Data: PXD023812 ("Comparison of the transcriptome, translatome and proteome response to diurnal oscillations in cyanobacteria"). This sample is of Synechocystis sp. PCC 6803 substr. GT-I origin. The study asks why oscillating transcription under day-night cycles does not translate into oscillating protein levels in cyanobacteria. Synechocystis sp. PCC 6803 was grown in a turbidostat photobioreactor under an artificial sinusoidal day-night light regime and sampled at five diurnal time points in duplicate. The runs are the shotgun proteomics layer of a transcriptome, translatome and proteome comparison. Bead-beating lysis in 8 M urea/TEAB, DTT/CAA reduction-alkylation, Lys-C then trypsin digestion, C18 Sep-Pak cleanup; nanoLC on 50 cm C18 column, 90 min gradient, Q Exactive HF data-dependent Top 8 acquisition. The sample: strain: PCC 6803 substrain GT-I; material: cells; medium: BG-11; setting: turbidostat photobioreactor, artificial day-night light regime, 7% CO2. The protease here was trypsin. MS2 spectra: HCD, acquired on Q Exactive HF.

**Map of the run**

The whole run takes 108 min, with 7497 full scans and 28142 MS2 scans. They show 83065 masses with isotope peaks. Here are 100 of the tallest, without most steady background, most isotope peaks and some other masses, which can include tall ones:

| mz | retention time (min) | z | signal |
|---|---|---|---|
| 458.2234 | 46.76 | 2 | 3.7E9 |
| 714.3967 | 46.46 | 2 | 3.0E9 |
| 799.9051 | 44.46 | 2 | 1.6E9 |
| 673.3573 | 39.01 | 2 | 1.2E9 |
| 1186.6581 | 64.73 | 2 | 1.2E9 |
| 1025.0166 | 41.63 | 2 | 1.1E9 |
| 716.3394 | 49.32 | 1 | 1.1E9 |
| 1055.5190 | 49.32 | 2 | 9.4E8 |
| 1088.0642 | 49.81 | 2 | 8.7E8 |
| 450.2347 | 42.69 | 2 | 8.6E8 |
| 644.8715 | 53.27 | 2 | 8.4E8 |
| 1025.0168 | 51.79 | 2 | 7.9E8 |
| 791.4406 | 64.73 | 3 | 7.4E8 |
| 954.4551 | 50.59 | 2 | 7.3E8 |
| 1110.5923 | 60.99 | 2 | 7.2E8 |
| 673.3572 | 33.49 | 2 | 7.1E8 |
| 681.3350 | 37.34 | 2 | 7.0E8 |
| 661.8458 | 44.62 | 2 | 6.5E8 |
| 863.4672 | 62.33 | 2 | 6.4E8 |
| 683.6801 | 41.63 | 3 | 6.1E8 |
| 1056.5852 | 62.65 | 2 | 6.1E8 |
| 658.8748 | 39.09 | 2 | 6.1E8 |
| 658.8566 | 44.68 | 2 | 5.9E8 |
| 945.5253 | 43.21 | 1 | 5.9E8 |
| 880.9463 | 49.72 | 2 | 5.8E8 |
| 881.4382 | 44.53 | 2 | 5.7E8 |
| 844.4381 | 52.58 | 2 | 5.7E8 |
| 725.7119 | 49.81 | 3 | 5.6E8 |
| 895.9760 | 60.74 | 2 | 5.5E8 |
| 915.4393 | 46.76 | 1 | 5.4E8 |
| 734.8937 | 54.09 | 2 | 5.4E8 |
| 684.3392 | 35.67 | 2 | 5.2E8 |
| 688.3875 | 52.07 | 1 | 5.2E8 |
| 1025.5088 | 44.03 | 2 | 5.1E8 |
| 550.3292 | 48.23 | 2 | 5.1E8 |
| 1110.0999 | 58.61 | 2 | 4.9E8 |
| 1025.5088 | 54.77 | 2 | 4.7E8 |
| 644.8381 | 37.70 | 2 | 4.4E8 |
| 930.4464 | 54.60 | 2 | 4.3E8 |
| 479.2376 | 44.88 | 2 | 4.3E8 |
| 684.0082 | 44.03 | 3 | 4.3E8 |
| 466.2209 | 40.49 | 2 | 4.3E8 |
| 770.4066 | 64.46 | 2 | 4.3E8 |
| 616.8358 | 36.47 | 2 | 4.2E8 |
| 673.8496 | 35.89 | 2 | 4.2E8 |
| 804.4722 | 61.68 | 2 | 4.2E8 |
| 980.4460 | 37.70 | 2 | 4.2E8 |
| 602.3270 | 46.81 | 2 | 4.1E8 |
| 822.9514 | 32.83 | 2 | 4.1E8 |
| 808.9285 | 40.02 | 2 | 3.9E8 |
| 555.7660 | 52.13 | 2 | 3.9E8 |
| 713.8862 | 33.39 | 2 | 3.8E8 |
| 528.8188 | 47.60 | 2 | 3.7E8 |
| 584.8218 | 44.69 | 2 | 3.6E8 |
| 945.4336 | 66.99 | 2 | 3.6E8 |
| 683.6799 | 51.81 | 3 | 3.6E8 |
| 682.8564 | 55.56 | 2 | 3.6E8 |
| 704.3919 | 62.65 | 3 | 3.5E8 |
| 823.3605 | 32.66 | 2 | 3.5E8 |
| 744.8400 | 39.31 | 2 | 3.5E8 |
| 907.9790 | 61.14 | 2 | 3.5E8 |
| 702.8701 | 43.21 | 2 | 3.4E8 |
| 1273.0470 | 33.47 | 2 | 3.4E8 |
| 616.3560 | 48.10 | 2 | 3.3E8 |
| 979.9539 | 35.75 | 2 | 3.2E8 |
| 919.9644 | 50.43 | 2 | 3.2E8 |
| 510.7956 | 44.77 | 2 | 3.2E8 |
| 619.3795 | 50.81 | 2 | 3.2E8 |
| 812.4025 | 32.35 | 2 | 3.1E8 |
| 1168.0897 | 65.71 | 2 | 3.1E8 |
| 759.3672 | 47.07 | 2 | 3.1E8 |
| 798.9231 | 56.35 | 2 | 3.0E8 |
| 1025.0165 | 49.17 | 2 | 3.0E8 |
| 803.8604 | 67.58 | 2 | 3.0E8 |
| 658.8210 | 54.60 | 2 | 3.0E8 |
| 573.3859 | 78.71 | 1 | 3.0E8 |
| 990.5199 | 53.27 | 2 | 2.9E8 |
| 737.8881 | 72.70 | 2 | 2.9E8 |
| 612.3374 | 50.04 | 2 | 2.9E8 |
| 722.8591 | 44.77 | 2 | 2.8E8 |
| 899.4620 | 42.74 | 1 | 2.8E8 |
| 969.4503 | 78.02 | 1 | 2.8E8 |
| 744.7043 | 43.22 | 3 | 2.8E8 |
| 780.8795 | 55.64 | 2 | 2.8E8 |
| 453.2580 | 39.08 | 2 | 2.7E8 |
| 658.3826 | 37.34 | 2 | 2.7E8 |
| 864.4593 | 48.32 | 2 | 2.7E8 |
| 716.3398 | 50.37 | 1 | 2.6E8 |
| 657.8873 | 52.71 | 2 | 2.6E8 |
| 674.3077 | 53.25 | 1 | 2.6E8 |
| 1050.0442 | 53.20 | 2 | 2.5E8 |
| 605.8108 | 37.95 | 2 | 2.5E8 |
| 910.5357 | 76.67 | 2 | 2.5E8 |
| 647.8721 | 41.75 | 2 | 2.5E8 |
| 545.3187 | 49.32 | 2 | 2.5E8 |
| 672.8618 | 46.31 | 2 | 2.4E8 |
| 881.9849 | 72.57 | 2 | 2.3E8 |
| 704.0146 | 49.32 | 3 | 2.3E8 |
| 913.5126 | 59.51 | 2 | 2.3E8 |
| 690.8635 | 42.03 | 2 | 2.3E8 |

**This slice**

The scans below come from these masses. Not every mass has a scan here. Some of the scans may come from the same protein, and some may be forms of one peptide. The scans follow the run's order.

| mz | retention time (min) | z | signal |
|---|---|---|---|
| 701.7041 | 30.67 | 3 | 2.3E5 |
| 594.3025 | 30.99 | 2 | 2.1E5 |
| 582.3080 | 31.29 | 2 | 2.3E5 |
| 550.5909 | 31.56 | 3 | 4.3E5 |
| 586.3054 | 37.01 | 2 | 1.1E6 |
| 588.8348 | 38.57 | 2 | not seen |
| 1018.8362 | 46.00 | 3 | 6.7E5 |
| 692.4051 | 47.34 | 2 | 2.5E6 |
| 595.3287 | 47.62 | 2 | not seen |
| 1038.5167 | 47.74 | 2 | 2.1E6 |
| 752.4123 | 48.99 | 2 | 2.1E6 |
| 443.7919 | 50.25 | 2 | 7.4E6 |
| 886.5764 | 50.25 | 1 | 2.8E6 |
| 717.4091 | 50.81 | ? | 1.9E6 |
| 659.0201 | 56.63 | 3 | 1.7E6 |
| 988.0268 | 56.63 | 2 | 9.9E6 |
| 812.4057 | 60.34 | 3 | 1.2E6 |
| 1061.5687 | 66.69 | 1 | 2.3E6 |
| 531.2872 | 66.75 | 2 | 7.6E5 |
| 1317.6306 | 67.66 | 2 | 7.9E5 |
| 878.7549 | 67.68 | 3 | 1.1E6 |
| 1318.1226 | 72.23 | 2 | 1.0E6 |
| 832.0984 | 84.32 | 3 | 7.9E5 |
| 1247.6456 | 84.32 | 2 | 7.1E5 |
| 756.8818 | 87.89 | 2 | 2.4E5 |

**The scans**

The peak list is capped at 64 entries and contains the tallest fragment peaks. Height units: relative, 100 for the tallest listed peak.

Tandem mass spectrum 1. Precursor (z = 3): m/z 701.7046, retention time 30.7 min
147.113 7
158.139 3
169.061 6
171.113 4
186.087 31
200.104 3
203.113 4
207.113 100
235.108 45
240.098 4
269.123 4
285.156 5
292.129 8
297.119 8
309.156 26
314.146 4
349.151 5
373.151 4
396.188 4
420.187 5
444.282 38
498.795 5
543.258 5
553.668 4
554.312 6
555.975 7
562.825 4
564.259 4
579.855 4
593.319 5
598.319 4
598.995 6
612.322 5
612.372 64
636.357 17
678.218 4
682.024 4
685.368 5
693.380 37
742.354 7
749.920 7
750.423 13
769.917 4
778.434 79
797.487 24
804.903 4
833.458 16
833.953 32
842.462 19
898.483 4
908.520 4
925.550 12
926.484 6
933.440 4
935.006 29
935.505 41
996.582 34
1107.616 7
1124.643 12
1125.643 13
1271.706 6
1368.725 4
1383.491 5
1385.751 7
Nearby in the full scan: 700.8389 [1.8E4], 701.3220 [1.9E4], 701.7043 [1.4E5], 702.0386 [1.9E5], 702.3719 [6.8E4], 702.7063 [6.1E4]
ID: AYGQQGLNFQAQGKPAPTVK - very strong
From: Sll0588 protein (sll0588, Q55862)
Identified fragments: 147.113 [y1]; 171.113 [int. GL]; 186.087 [int. GQ]; 200.104 [int. QA]; 207.113 [a2]; 235.108 [b2]; 285.156 [int. GLN]; 292.129 [b3]; 314.146 [int. GQQ]; 349.151 [int. YGQ]; 420.187 [b4]; 444.282 [y4]; 498.795 [y10++]; 554.312 [y11-NH3++]; 562.825 [y11++]; 612.372 [y6]; 636.357 [y12++]; 693.380 [y13++]; 749.920 [y14++]; 769.917 [y15-NH3++]; 778.434 [y15++]; 797.487 [y8]; 833.458 [y16-H2O++]; 833.953 [y16-NH3++]; 842.462 [y16++]; 908.520 [y9-NH3]; 925.550 [y9]; 926.484 [y18-NH3++]; 935.006 [y18++]; 935.505 [y18++ 13C]; 996.582 [y10]; 1107.616 [y11-NH3]; 1124.643 [y11]; 1125.643 [y11 13C]; 1271.706 [y12]; 1368.725 [y13-NH3]; 1385.751 [y13]

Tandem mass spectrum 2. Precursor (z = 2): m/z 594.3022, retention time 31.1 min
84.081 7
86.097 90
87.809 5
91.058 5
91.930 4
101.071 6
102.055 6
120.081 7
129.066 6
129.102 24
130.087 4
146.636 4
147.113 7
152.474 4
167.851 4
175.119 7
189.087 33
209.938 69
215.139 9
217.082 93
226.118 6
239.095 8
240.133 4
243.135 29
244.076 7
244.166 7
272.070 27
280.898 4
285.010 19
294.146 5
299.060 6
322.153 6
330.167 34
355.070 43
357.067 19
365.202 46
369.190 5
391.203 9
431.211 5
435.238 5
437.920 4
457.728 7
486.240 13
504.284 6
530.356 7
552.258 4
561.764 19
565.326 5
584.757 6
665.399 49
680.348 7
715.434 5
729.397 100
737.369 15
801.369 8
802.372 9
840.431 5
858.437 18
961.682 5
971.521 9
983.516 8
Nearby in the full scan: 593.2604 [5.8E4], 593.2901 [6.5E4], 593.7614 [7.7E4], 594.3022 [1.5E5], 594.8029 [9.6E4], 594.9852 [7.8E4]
ID: SELEPQIM(ox)PK - very strong
From: peptide-methionine (R)-S-oxide reductase (sll1680, P72779)
Identified fragments: 84.081 [Imm-K-NH3]; 86.097 [Imm-L/I]; 101.071 [Imm-Q]; 102.055 [Imm-E]; 129.102 [y1-H2O]; 130.087 [y1-NH3]; 147.113 [y1]; 189.087 [a2]; 215.139 [int. EL-CO]; 217.082 [b2]; 226.118 [int. PQ]; 243.135 [int. EL]; 244.166 [y2]; 330.167 [b3]; 365.202 [y6++]; 391.203 [y3]; 486.240 [int. PQIM(ox)]; 504.284 [y4]; 665.399 [y6-CH4SO]; 729.397 [y6]; 840.431 [y7-H2O]; 858.437 [y7]; 971.521 [y8]

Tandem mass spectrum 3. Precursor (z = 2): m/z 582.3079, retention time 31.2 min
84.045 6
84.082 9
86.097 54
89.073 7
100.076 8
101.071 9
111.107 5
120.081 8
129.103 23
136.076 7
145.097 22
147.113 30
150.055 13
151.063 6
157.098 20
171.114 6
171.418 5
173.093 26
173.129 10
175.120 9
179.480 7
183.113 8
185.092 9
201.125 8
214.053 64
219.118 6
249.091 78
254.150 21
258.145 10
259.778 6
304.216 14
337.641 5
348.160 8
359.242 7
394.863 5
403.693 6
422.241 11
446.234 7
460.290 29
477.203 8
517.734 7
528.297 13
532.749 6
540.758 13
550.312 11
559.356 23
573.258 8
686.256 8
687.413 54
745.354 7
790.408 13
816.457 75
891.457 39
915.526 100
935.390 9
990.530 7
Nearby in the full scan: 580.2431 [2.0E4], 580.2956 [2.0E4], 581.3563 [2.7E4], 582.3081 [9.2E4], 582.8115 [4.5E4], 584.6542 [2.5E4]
ID: TM(ox)VEQVTALR - very strong
From: Uncharacterized AAA domain-containing protein ycf46 (slr0374, Q55589)
Identified fragments: 84.045 [Imm-E-H2O]; 86.097 [Imm-L/I]; 101.071 [Imm-Q]; 145.097 [int. TA-CO]; 173.093 [int. TA]; 173.129 [int. VT-CO]; 175.120 [y1]; 183.113 [int. VT-H2O]; 185.092 [b2-CH4SO]; 201.125 [int. VT]; 249.091 [b2]; 348.160 [b3]; 359.242 [y3]; 460.290 [y4]; 477.203 [b4]; 550.312 [prec-CH4SO++]; 559.356 [y5]; 687.413 [y6]; 816.457 [y7]; 915.526 [y8]

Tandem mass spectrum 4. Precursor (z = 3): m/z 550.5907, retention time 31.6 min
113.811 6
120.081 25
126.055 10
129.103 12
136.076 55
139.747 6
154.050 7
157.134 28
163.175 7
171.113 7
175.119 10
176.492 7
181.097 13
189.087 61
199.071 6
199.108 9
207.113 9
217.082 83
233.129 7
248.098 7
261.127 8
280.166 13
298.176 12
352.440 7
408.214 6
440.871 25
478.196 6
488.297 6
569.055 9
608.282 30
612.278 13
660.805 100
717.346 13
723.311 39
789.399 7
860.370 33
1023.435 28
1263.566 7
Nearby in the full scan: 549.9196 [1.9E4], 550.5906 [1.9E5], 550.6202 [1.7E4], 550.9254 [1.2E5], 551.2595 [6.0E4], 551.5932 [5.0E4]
ID: SELPTVYHN(deam)SC(cam)SVR - very strong
From: Mannose-1-phosphate guanyltransferase (sll1496, P74589)
Identified fragments: 136.076 [Imm-Y]; 171.113 [int. PT-CO]; 175.119 [y1]; 181.097 [int. PT-H2O]; 189.087 [a2]; 199.071 [b2-H2O]; 199.108 [int. PT]; 217.082 [b2]; 261.127 [y4++]; 280.166 [int. PTV-H2O]; 298.176 [int. PTV]; 440.871 [y11+++]; 608.282 [y5]; 612.278 [y10++]; 660.805 [y11++]; 717.346 [y12++]; 723.311 [y6]; 860.370 [y7]; 1023.435 [y8]

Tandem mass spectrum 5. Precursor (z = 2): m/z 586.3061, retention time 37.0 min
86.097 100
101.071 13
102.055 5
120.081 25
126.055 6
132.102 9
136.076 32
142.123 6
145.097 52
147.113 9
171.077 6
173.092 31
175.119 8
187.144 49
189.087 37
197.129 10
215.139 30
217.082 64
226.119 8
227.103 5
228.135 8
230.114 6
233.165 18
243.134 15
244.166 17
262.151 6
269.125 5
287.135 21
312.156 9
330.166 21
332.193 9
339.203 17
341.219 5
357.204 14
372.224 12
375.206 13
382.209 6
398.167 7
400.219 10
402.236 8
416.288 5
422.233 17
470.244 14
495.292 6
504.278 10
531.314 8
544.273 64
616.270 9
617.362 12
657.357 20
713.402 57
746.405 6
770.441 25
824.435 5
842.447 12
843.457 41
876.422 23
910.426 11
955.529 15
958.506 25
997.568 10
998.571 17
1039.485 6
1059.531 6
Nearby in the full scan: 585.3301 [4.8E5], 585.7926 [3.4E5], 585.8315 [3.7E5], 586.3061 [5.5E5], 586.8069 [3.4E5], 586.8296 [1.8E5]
Relative to scan 2, this peptide measures about 15.99 Da lighter. Shared peaks include that scan's b2, b3, y1 and y2. Shifted by that mass, divided by the ion's charge: scan 2's y3 to 375.206, y6 to 713.402, y6++ to 357.204, y7 to 842.447, y8 to 955.529.
ID: SELEPQIMPK - very strong
From: peptide-methionine (R)-S-oxide reductase (sll1680, P72779)
Identified fragments: 86.097 [Imm-L/I]; 101.071 [Imm-Q]; 102.055 [Imm-E]; 147.113 [y1]; 189.087 [a2]; 217.082 [b2]; 244.166 [y2]; 312.156 [b3-H2O]; 330.166 [b3]; 339.203 [int. PQI]; 357.204 [y6++]; 375.206 [y3]; 470.244 [int. PQIM]; 713.402 [y6]; 824.435 [y7-H2O]; 842.447 [y7]; 955.529 [y8]

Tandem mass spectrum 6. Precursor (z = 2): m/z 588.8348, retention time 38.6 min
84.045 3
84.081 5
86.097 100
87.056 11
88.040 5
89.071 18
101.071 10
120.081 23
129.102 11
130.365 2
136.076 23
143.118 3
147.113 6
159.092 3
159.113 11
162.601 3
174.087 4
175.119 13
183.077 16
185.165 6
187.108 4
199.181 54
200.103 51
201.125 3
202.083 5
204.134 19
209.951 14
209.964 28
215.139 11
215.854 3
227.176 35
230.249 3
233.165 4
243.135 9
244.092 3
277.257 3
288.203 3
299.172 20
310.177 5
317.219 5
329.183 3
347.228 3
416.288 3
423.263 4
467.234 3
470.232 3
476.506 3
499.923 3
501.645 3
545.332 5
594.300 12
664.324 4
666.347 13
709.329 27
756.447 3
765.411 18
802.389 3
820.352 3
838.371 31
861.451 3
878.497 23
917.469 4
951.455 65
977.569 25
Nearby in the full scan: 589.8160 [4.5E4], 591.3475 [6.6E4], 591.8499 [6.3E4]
ID: AQVIVENLYK - very strong
From: Cytoplasmic membrane protein for maltose uptake (malK, P73468)
Identified fragments: 84.045 [Imm-E-H2O]; 84.081 [Imm-K-NH3]; 86.097 [Imm-L/I]; 87.056 [Imm-N]; 101.071 [Imm-Q]; 129.102 [y1-H2O]; 136.076 [Imm-Y]; 147.113 [y1]; 183.077 [b2-NH3]; 200.103 [b2]; 299.172 [b3]; 310.177 [y2]; 423.263 [y3]; 666.347 [y5]; 765.411 [y6]; 878.497 [y7]; 977.569 [y8]
Probable second peptide in the scan: LLLEDYQQR (2+), giving 175.119 [y1]; 227.176 [b2]; 594.300 [y4]; 709.329 [y5]; 838.371 [y6]; 951.455 [y7]

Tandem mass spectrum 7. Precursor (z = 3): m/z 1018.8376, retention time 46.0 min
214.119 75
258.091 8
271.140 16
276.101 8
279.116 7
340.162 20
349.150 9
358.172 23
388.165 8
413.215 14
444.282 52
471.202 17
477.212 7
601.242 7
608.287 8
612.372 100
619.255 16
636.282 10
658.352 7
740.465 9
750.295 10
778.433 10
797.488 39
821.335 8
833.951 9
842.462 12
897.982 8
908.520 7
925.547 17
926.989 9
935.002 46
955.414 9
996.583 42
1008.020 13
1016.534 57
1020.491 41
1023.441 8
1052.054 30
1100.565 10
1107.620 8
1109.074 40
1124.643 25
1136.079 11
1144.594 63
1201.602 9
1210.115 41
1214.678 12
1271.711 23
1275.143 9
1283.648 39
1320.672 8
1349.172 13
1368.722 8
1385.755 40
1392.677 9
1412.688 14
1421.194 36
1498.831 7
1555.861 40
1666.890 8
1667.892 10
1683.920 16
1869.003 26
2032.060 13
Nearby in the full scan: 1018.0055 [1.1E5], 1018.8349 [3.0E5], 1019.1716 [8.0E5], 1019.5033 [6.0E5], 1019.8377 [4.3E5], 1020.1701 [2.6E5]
Relative to scan 1, this peptide measures about 951.40 Da heavier. Shared peaks include scan 1's y9, y10, y11, y12, y13, y15++, y16++ and y18++.
ID: NVGSMFMANAYGQQGLNFQAQGKPAPTVK - very strong
From: Sll0588 protein (sll0588, Q55862)
Identified fragments: 214.119 [b2]; 258.091 [int. GSM-H2O]; 271.140 [b3]; 276.101 [int. GSM]; 279.116 [int. MF]; 340.162 [b4-H2O]; 349.150 [int. NAY]; 358.172 [b4]; 388.165 [int. MANA]; 413.215 [int. QGLN]; 444.282 [y4]; 471.202 [b5-H2O]; 477.212 [int. YGQQ]; 608.287 [a6]; 612.372 [y6]; 619.255 [b6-NH3]; 636.282 [b6]; 740.465 [y7]; 750.295 [b7-NH3]; 778.433 [y15++]; 797.488 [y8]; 821.335 [b8-NH3]; 833.951 [y16-NH3++]; 842.462 [y16++]; 897.982 [y17-NH3++]; 908.520 [y9-NH3]; 925.547 [y9]; 935.002 [y18++]; 996.583 [y10]; 1008.020 [y19-NH3++]; 1016.534 [y19++]; 1023.441 [b10]; 1052.054 [y20++]; 1100.565 [y21-NH3++]; 1107.620 [y11-NH3]; 1109.074 [y21++]; 1124.643 [y11]; 1136.079 [y22-NH3++]; 1144.594 [y22++]; 1201.602 [y23-NH3++]; 1210.115 [y23++]; 1271.711 [y12]; 1275.143 [y24-NH3++]; 1283.648 [y24++]; 1349.172 [y25++]; 1368.722 [y13-NH3]; 1385.755 [y13]; 1392.677 [y26++]; 1412.688 [y27-NH3++]; 1421.194 [y27++]; 1498.831 [y14]; 1555.861 [y15]; 1666.890 [y16-NH3]; 1667.892 [y16-NH3 13C]; 1683.920 [y16]; 1869.003 [y18]; 2032.060 [y19]

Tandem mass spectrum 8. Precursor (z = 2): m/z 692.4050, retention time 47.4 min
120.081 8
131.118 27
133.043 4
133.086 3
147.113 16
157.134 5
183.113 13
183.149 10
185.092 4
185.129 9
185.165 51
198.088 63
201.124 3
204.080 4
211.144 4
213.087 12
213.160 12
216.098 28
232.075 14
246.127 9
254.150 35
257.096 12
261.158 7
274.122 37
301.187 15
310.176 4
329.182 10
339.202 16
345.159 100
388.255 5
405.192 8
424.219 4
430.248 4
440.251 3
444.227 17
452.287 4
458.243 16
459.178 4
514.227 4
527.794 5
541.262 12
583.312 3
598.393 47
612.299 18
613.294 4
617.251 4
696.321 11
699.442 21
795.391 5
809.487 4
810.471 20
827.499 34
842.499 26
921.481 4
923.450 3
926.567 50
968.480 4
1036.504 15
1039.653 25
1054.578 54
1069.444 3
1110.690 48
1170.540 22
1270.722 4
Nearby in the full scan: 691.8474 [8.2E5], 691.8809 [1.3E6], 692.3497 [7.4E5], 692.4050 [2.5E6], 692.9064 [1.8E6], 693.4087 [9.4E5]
ID: IC(cam)ALVQTPLQIK - very strong
From: Sll1489 protein (sll1489, P74601)
Identified fragments: 133.043 [Imm-C(cam)]; 147.113 [y1]; 157.134 [int. AL-CO]; 183.149 [int. PL-CO]; 185.129 [int. AL]; 185.165 [int. LV-CO]; 204.080 [int. C(cam)A-CO]; 211.144 [int. PL]; 213.160 [int. LV]; 232.075 [int. C(cam)A]; 246.127 [a2]; 274.122 [b2]; 339.202 [int. PLQ]; 345.159 [b3]; 388.255 [y3]; 430.248 [a4]; 440.251 [int. QTPL]; 444.227 [int. C(cam)ALV]; 452.287 [int. PLQI]; 458.243 [b4]; 598.393 [y5]; 699.442 [y6]; 809.487 [y7-H2O]; 810.471 [y7-NH3]; 827.499 [y7]; 926.567 [y8]; 1039.653 [y9]; 1110.690 [y10]; 1270.722 [y11]
Probable second peptide in the scan: GSALPDPDSALVLK (2+), giving 216.098 [b3]; 329.182 [b4]; 541.262 [b6]; 842.499 [y8]; 1054.578 [y10]

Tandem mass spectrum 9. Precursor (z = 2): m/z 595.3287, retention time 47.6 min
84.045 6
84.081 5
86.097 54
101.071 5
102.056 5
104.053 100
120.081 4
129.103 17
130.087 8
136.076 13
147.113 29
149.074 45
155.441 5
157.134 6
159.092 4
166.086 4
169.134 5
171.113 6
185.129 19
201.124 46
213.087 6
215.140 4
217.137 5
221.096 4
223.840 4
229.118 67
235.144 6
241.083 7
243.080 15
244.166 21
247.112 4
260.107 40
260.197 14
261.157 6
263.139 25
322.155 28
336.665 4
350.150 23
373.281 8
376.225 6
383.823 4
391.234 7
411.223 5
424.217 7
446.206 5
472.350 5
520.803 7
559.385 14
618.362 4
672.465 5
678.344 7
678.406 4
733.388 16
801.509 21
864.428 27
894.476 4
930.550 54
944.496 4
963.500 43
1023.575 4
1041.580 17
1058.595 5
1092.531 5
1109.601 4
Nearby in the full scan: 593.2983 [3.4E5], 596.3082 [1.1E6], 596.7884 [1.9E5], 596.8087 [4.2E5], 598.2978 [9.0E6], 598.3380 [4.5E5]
ID: MQEELSVLLK - very strong
From: Uncharacterized AAA domain-containing protein ycf46 (slr0374, Q55589)
Identified fragments: 84.045 [Imm-E-H2O]; 84.081 [Imm-K-NH3]; 86.097 [Imm-L/I]; 101.071 [Imm-Q]; 102.056 [Imm-E]; 104.053 [Imm-M]; 129.103 [y1-H2O]; 130.087 [y1-NH3]; 147.113 [y1]; 201.124 [int. LS]; 243.080 [b2-NH3]; 260.107 [b2]; 260.197 [y2]; 373.281 [y3]; 472.350 [y4]; 520.803 [y9-H2O++]; 559.385 [y5]; 672.465 [y6]; 801.509 [y7]; 930.550 [y8]; 1041.580 [y9-NH3]
Probable second peptide in the scan: VEVMDNIFPK (2+), giving 229.118 [b2]; 244.166 [y2]; 391.234 [y3]; 618.362 [y5]; 733.388 [y6]; 864.428 [y7]; 963.500 [y8]

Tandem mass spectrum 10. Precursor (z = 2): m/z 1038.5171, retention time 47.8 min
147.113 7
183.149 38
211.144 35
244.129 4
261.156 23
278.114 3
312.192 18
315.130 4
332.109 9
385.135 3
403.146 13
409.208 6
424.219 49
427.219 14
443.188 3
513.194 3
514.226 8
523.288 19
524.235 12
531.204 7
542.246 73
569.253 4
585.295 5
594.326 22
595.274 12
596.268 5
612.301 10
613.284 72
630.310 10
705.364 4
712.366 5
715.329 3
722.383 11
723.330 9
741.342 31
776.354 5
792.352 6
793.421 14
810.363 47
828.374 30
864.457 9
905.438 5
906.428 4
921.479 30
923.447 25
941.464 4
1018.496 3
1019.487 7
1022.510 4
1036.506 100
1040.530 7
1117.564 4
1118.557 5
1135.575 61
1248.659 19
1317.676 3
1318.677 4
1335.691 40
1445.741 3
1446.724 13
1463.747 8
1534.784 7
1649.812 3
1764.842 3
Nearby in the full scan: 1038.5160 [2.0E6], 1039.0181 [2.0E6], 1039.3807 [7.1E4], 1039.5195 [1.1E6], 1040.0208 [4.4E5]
ID: no reliable match

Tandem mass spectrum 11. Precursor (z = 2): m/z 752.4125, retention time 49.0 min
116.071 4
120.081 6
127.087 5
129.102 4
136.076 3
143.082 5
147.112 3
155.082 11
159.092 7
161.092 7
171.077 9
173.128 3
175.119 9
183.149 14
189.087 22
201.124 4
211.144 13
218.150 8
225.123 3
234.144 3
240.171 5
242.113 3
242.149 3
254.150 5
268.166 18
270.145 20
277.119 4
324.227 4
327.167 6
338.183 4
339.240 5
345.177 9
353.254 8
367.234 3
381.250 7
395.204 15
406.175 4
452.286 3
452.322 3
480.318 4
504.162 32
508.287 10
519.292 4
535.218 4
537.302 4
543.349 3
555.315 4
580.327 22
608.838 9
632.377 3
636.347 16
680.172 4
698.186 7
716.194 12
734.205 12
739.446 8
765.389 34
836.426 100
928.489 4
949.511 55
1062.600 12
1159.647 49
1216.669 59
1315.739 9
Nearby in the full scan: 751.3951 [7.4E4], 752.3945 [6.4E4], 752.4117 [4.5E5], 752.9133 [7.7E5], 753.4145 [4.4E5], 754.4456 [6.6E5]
ID: STVGPLLAEQLGYR - very strong
From: Shikimate kinase (aroK, P72796)
Identified fragments: 127.087 [int. GP-CO]; 136.076 [Imm-Y]; 155.082 [int. GP]; 161.092 [a2]; 171.077 [b2-H2O]; 173.128 [int. TV-CO]; 175.119 [y1]; 183.149 [int. PL-CO]; 189.087 [b2]; 201.124 [int. TV]; 211.144 [int. PL]; 242.149 [int. QL]; 254.150 [int. VGP]; 268.166 [int. GPL]; 270.145 [b3-H2O]; 324.227 [int. PLL]; 327.167 [b4-H2O]; 338.183 [y2]; 345.177 [b4]; 367.234 [int. VGPL]; 381.250 [int. GPLL]; 395.204 [y3]; 508.287 [y4]; 537.302 [b6-H2O]; 555.315 [b6]; 580.327 [y10++]; 608.838 [y11++]; 636.347 [y5]; 765.389 [y6]; 836.426 [y7]; 949.511 [y8]; 1062.600 [y9]; 1159.647 [y10]; 1216.669 [y11]; 1315.739 [y12]

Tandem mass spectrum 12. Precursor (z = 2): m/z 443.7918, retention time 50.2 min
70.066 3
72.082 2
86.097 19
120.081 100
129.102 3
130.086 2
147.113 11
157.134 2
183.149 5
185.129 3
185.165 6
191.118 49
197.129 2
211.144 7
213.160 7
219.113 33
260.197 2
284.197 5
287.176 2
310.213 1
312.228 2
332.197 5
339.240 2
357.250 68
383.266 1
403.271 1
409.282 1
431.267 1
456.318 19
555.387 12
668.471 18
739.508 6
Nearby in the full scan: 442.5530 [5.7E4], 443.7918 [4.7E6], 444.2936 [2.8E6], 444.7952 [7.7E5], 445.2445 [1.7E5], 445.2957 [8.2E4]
ID: FALVVPIK - very strong
From: Uncharacterized protein sll1526 (sll1526, P74360)
Identified fragments: 70.066 [Imm-P]; 72.082 [Imm-V]; 86.097 [Imm-L/I]; 120.081 [Imm-F]; 129.102 [y1-H2O]; 130.086 [y1-NH3]; 147.113 [y1]; 157.134 [int. AL-CO]; 183.149 [int. PI-CO]; 185.129 [int. AL]; 185.165 [int. LV-CO]; 191.118 [a2]; 197.129 [int. VP]; 211.144 [int. PI]; 213.160 [int. LV]; 219.113 [b2]; 260.197 [y2]; 284.197 [int. ALV]; 310.213 [int. VPI]; 312.228 [int. LVV]; 332.197 [b3]; 339.240 [y3-H2O]; 357.250 [y3]; 383.266 [int. ALVV]; 403.271 [a4]; 409.282 [int. LVVP]; 431.267 [b4]; 456.318 [y4]; 555.387 [y5]; 668.471 [y6]; 739.508 [y7]

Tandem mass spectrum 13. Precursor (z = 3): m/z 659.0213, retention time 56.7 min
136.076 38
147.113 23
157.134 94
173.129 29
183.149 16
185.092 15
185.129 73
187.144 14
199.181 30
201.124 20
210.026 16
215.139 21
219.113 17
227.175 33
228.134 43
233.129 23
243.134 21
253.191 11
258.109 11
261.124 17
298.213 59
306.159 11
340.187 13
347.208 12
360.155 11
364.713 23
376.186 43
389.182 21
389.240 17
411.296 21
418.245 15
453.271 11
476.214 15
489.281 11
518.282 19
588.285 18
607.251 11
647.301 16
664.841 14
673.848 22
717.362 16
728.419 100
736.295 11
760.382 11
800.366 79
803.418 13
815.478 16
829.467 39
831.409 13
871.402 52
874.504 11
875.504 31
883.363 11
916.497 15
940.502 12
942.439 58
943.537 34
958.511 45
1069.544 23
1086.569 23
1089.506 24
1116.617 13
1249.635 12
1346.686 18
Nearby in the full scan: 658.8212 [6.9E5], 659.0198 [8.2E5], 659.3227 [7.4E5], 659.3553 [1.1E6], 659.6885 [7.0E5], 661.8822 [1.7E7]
ID: AIILMSPYQETPIELEK - very strong
From: Uncharacterized AAA domain-containing protein ycf46 (slr0374, Q55589)
Identified fragments: 136.076 [Imm-Y]; 147.113 [y1]; 157.134 [a2]; 185.092 [int. SP]; 185.129 [b2]; 199.181 [int. II-CO]; 215.139 [int. IE-CO]; 227.175 [int. II]; 233.129 [int. PY-CO]; 243.134 [int. IE]; 258.109 [int. QE]; 261.124 [int. PY]; 298.213 [b3]; 340.187 [int. PIE]; 364.713 [y6++]; 389.182 [int. PYQ]; 389.240 [y3]; 411.296 [b4]; 453.271 [int. PIEL]; 476.214 [int. SPYQ]; 518.282 [y4]; 664.841 [y11-H2O++]; 673.848 [y11++]; 717.362 [y12++]; 728.419 [y6]; 829.467 [y7]; 940.502 [y8-H2O]; 958.511 [y8]; 1069.544 [y9-NH3]; 1086.569 [y9]; 1249.635 [y10]; 1346.686 [y11]

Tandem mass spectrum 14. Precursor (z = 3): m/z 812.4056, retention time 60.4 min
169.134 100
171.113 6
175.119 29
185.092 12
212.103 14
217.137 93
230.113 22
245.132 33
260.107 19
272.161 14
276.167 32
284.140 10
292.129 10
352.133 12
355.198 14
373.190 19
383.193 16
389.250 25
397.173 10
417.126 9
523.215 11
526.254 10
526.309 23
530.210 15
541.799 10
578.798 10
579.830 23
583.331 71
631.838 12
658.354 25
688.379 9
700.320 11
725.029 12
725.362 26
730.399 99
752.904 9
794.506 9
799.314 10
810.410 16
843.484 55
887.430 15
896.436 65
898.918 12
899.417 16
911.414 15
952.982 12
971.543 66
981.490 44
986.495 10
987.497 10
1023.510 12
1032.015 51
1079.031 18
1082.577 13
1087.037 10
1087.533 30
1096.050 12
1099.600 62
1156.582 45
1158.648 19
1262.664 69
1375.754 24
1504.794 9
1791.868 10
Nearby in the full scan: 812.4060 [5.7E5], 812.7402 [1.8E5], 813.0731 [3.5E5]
ID: LMQTGLGDDELYQQLFGHLTR - very strong
From: ATP-dependent dethiobiotin synthetase BioD (bioD, Q55849)
Identified fragments: 171.113 [int. GL]; 175.119 [y1]; 212.103 [int. QT-H2O]; 217.137 [a2]; 230.113 [int. QT]; 245.132 [b2]; 260.107 [int. MQ]; 272.161 [int. TGL]; 276.167 [y2]; 292.129 [int. YQ]; 373.190 [b3]; 389.250 [y3]; 417.126 [int. GDDE]; 526.309 [y4]; 583.331 [y5]; 631.838 [y10++]; 688.379 [y11++]; 730.399 [y6]; 752.904 [y12++]; 810.410 [y13++]; 843.484 [y7]; 887.430 [y15-H2O++]; 896.436 [y15++]; 952.982 [y16++]; 971.543 [y8]; 981.490 [y17++]; 1032.015 [y18++]; 1082.577 [y9-NH3]; 1087.037 [y19-H2O++]; 1087.533 [y19-NH3++]; 1096.050 [y19++]; 1099.600 [y9]; 1262.664 [y10]; 1375.754 [y11]; 1504.794 [y12]; 1791.868 [y15]

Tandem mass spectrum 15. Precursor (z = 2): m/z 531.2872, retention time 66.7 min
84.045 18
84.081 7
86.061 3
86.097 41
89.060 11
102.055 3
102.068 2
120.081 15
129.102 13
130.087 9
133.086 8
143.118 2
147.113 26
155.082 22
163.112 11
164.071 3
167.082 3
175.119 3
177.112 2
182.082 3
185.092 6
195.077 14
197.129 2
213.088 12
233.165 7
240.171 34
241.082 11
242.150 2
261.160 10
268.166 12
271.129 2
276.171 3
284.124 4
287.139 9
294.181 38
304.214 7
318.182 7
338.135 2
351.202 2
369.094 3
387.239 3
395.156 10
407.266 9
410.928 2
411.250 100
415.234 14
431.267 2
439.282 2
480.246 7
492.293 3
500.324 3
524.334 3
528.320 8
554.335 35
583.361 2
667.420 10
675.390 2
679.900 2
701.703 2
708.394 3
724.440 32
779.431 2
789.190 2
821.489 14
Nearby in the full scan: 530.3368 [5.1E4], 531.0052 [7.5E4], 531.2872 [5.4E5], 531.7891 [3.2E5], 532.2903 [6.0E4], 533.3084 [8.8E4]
ID: (pyro)-QEPGIFIFK - very strong
From: Uncharacterized AAA domain-containing protein ycf46 (slr0374, Q55589)
Identified fragments: 84.045 [a1]; 84.081 [Imm-K-NH3]; 86.097 [Imm-L/I]; 102.055 [Imm-E]; 120.081 [Imm-F]; 129.102 [y1-H2O]; 130.087 [y1-NH3]; 147.113 [y1]; 155.082 [int. PG]; 213.088 [a2]; 233.165 [int. IF-CO]; 241.082 [b2]; 261.160 [int. IF]; 268.166 [int. PGI]; 276.171 [y2-H2O]; 284.124 [int. EPG]; 294.181 [y2]; 318.182 [int. GIF]; 338.135 [b3]; 395.156 [b4]; 407.266 [y3]; 411.250 [y7++]; 415.234 [int. PGIF]; 431.267 [int. GIFI]; 528.320 [int. PGIFI]; 554.335 [y4]; 667.420 [y5]; 675.390 [int. PGIFIF]; 724.440 [y6]; 821.489 [y7]

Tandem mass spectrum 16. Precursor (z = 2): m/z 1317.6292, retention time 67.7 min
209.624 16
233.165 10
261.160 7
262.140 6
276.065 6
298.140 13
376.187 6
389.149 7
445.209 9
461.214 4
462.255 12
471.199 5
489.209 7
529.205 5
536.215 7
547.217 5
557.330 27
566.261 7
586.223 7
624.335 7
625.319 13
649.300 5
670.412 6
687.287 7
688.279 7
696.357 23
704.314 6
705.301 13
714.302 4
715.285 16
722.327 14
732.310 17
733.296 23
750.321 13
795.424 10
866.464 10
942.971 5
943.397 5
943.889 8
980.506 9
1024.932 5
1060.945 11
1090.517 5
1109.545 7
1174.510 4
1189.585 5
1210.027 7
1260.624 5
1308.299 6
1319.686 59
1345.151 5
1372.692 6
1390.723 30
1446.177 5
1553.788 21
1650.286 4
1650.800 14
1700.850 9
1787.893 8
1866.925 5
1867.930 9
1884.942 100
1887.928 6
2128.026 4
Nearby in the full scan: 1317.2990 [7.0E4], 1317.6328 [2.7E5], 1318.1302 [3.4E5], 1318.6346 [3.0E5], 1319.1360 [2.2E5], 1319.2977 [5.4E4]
ID: FNSGTGWPSFYAPLENAVAYTVDK - very strong
From: peptide-methionine (R)-S-oxide reductase (sll1680, P72779)
Identified fragments: 262.140 [y2]; 389.149 [b4-NH3]; 462.255 [y4]; 489.209 [b5-H2O]; 547.217 [b6-NH3]; 566.261 [int. PSFYA]; 624.335 [int. PLENAV]; 625.319 [y5]; 696.357 [y6]; 722.327 [a7]; 732.310 [b7-H2O]; 733.296 [b7-NH3]; 750.321 [b7]; 795.424 [y7]; 866.464 [y8]; 942.971 [y17++]; 980.506 [y9]; 1109.545 [y10]; 1319.686 [y12]; 1390.723 [y13]; 1553.788 [y14]; 1700.850 [y15]; 1787.893 [y16]; 1866.925 [y17-H2O]; 1867.930 [y17-NH3]; 1884.942 [y17]; 2128.026 [y19]

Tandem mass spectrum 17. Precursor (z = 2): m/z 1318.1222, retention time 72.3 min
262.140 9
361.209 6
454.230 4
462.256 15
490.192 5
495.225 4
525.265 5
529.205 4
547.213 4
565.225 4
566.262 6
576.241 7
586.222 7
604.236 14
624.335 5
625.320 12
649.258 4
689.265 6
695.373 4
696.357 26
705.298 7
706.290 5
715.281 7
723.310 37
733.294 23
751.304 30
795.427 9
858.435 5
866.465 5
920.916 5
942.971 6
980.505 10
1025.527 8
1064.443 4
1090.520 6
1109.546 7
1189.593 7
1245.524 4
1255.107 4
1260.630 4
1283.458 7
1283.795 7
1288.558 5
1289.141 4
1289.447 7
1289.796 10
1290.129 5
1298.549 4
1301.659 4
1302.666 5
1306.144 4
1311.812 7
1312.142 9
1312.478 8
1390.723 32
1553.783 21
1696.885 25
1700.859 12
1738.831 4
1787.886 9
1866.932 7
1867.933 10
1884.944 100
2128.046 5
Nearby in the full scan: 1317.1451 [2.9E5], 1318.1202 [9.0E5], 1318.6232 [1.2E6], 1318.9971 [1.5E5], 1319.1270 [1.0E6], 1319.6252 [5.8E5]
Compared with scan 16, the neutral mass is about 0.99 Da heavier. Shared peaks include that scan's y10, y13, y14, y15, y16, y17, y17++ and y19. Shifted by that mass: that scan's b7 to 751.304.
ID: FN(deam)SGTGWPSFYAPLENAVAYTVDK - strong
From: peptide-methionine (R)-S-oxide reductase (sll1680, P72779)
Identified fragments: 262.140 [y2]; 361.209 [y3]; 454.230 [int. PLEN]; 462.256 [y4]; 490.192 [b5-H2O]; 495.225 [int. PSFY]; 525.265 [int. PLENA]; 547.213 [b6-H2O]; 565.225 [b6]; 566.262 [int. PSFYA]; 624.335 [int. PLENAV]; 625.320 [y5]; 696.357 [y6]; 723.310 [a7]; 733.294 [b7-H2O]; 751.304 [b7]; 795.427 [y7]; 866.465 [y8]; 942.971 [y17++]; 980.505 [y9]; 1064.443 [b10-H2O]; 1109.546 [y10]; 1245.524 [b11]; 1298.549 [b12-H2O]; 1302.666 [y12-NH3]; 1390.723 [y13]; 1553.783 [y14]; 1700.859 [y15]; 1787.886 [y16]; 1866.932 [y17-H2O]; 1867.933 [y17-NH3]; 1884.944 [y17]; 2128.046 [y19]

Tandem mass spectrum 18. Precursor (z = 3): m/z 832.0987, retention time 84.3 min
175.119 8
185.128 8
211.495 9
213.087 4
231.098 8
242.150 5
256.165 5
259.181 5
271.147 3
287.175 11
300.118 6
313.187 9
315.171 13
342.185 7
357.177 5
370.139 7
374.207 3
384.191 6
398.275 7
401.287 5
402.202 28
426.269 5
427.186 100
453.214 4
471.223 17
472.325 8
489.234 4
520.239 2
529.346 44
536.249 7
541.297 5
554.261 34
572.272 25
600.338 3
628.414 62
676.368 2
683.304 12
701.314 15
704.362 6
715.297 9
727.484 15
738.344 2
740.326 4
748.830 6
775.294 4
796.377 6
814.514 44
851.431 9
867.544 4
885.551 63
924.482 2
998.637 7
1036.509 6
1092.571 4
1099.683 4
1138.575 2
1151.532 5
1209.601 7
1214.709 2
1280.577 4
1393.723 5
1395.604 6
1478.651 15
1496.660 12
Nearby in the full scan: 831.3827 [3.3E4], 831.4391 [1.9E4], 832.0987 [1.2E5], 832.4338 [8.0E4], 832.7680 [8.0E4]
ID: AIAGLDYFGQDEDTIASVVGALLR - very strong
From: CinA-like protein (slr0427, Q55760)
Identified fragments: 175.119 [y1]; 185.128 [b2]; 242.150 [int. IAG]; 256.165 [b3]; 313.187 [b4]; 357.177 [int. AGLD]; 398.275 [a5]; 401.287 [y3]; 426.269 [b5]; 472.325 [y4]; 529.346 [y5]; 541.297 [b6]; 628.414 [y6]; 676.368 [a7]; 704.362 [b7]; 727.484 [y7]; 814.514 [y8]; 851.431 [b8]; 867.544 [y9-H2O]; 885.551 [y9]; 998.637 [y10]; 1036.509 [b10]; 1099.683 [y11]; 1151.532 [b11]; 1214.709 [y12]; 1280.577 [b12]; 1395.604 [b13]; 1478.651 [b14-H2O]; 1496.660 [b14]

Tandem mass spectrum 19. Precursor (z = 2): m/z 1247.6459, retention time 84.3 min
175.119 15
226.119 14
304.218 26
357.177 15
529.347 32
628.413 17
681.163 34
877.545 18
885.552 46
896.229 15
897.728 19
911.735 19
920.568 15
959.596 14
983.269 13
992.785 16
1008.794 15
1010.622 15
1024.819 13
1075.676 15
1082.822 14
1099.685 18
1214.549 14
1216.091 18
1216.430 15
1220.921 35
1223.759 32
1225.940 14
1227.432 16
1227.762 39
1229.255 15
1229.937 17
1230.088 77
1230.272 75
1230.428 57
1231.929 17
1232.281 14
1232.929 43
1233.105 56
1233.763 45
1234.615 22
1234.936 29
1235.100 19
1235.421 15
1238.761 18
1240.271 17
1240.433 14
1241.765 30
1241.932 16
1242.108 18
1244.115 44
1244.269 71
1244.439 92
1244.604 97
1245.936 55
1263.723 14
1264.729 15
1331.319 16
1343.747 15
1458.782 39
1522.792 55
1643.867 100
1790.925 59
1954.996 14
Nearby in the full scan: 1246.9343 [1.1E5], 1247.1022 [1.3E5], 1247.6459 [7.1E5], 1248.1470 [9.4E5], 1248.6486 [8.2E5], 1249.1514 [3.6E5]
The same neutral mass as scan 18, in a different charge state and at about the same time. Recurring here: scan 18's y1, y5, y6, y9 and y11.
ID: AIAGLDYFGQDEDTIASVVGALLR - strong
From: CinA-like protein (slr0427, Q55760)
Identified fragments: 175.119 [y1]; 529.347 [y5]; 628.413 [y6]; 885.552 [y9]; 1099.685 [y11]; 1343.747 [y13]; 1458.782 [y14]; 1643.867 [y16]; 1790.925 [y17]

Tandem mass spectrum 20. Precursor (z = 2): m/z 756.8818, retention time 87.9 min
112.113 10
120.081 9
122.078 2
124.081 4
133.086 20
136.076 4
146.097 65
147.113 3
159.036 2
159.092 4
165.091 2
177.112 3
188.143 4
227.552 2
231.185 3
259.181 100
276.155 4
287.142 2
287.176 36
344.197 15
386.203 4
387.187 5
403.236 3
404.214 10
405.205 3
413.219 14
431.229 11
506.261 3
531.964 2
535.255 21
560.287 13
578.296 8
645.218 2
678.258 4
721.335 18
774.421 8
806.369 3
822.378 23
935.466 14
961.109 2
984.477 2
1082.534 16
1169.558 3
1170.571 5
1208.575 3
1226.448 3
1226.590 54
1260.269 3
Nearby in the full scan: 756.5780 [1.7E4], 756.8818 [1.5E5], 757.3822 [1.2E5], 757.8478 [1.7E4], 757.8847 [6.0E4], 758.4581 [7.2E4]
ID: (+26)-IFGSFLTWMQEK - moderate
From: Uncharacterized AAA domain-containing protein ycf46 (slr0374, Q55589), if the peptide is right
Identified fragments: 112.113 [a1]; 120.081 [Imm-F]; 147.113 [y1]; 159.092 [Imm-W]; 259.181 [a2]; 276.155 [y2]; 287.176 [b2]; 344.197 [b3]; 386.203 [y3-H2O]; 387.187 [y3-NH3]; 403.236 [a4]; 404.214 [y3]; 413.219 [b4-H2O]; 431.229 [b4]; 535.255 [y4]; 560.287 [b5-H2O]; 578.296 [b5]; 721.335 [y5]; 774.421 [b7-H2O]; 822.378 [y6]; 935.466 [y7]; 1082.534 [y8]; 1169.558 [y9]; 1170.571 [y9 13C]; 1208.575 [y10-H2O]; 1226.590 [y10]

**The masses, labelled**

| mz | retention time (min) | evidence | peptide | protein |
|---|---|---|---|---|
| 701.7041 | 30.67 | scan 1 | AYGQQGLNFQAQGKPAPTVK | Sll0588 protein (Q55862) |
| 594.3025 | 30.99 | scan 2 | SELEPQIM(ox)PK | peptide-methionine (R)-S-oxide reductase (P72779) |
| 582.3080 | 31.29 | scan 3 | TM(ox)VEQVTALR | Uncharacterized AAA domain-containing protein ycf46 (Q55589) |
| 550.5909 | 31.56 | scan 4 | SELPTVYHN(deam)SC(cam)SVR | Mannose-1-phosphate guanyltransferase (P74589) |
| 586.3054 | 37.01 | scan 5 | SELEPQIMPK | peptide-methionine (R)-S-oxide reductase (P72779) |
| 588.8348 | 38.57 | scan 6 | AQVIVENLYK | malK |
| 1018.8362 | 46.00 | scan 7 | NVGSMFMANAYGQQGLNFQAQGKPAPTVK | Sll0588 protein (Q55862) |
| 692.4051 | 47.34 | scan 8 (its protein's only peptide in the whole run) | IC(cam)ALVQTPLQIK | Sll1489 protein (P74601) (rests on one peptide) |
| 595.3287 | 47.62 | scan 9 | MQEELSVLLK | Uncharacterized AAA domain-containing protein ycf46 (Q55589) |
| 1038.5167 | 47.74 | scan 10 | unassigned | - |
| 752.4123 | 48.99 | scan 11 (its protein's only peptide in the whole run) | STVGPLLAEQLGYR | aroK (rests on one peptide) |
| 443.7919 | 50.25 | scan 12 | FALVVPIK | sll1526 |
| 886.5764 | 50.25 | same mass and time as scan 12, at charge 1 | FALVVPIK | sll1526 |
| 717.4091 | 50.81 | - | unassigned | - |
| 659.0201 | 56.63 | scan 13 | AIILMSPYQETPIELEK | Uncharacterized AAA domain-containing protein ycf46 (Q55589) |
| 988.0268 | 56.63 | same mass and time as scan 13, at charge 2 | AIILMSPYQETPIELEK | Uncharacterized AAA domain-containing protein ycf46 (Q55589) |
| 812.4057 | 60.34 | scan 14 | LMQTGLGDDELYQQLFGHLTR | bioD |
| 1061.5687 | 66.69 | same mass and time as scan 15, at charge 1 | (pyro)-QEPGIFIFK | Uncharacterized AAA domain-containing protein ycf46 (Q55589) |
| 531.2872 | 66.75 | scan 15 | (pyro)-QEPGIFIFK | Uncharacterized AAA domain-containing protein ycf46 (Q55589) |
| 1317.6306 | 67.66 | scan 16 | FNSGTGWPSFYAPLENAVAYTVDK | peptide-methionine (R)-S-oxide reductase (P72779) |
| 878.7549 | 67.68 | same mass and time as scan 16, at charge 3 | FNSGTGWPSFYAPLENAVAYTVDK | peptide-methionine (R)-S-oxide reductase (P72779) |
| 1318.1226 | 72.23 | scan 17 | FN(deam)SGTGWPSFYAPLENAVAYTVDK | peptide-methionine (R)-S-oxide reductase (P72779) |
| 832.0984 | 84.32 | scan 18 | AIAGLDYFGQDEDTIASVVGALLR | slr0427 |
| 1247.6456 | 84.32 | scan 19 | AIAGLDYFGQDEDTIASVVGALLR | slr0427 |
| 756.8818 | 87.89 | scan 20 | (+26)-IFGSFLTWMQEK (uncertain) | Uncharacterized AAA domain-containing protein ycf46 (Q55589), if the peptide is right |

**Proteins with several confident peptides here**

- Scans 1 and 7: 2 peptides of Sll0588 protein (sll0588, Q55862). These scans cover residues 56-84 of its 153 residues.
- Scans 2, 5, 16 and 17: 2 peptides of peptide-methionine (R)-S-oxide reductase (sll1680, P72779). These scans cover residues 35-44 and 108-131 of its 176 residues.
- Scans 3, 9, 13 and 15: 4 peptides of Uncharacterized AAA domain-containing protein ycf46 (slr0374, Q55589). These scans cover residues 1-10, 79-87, 115-131 and 470-479 of its 501 residues. Scan 20 may belong here too.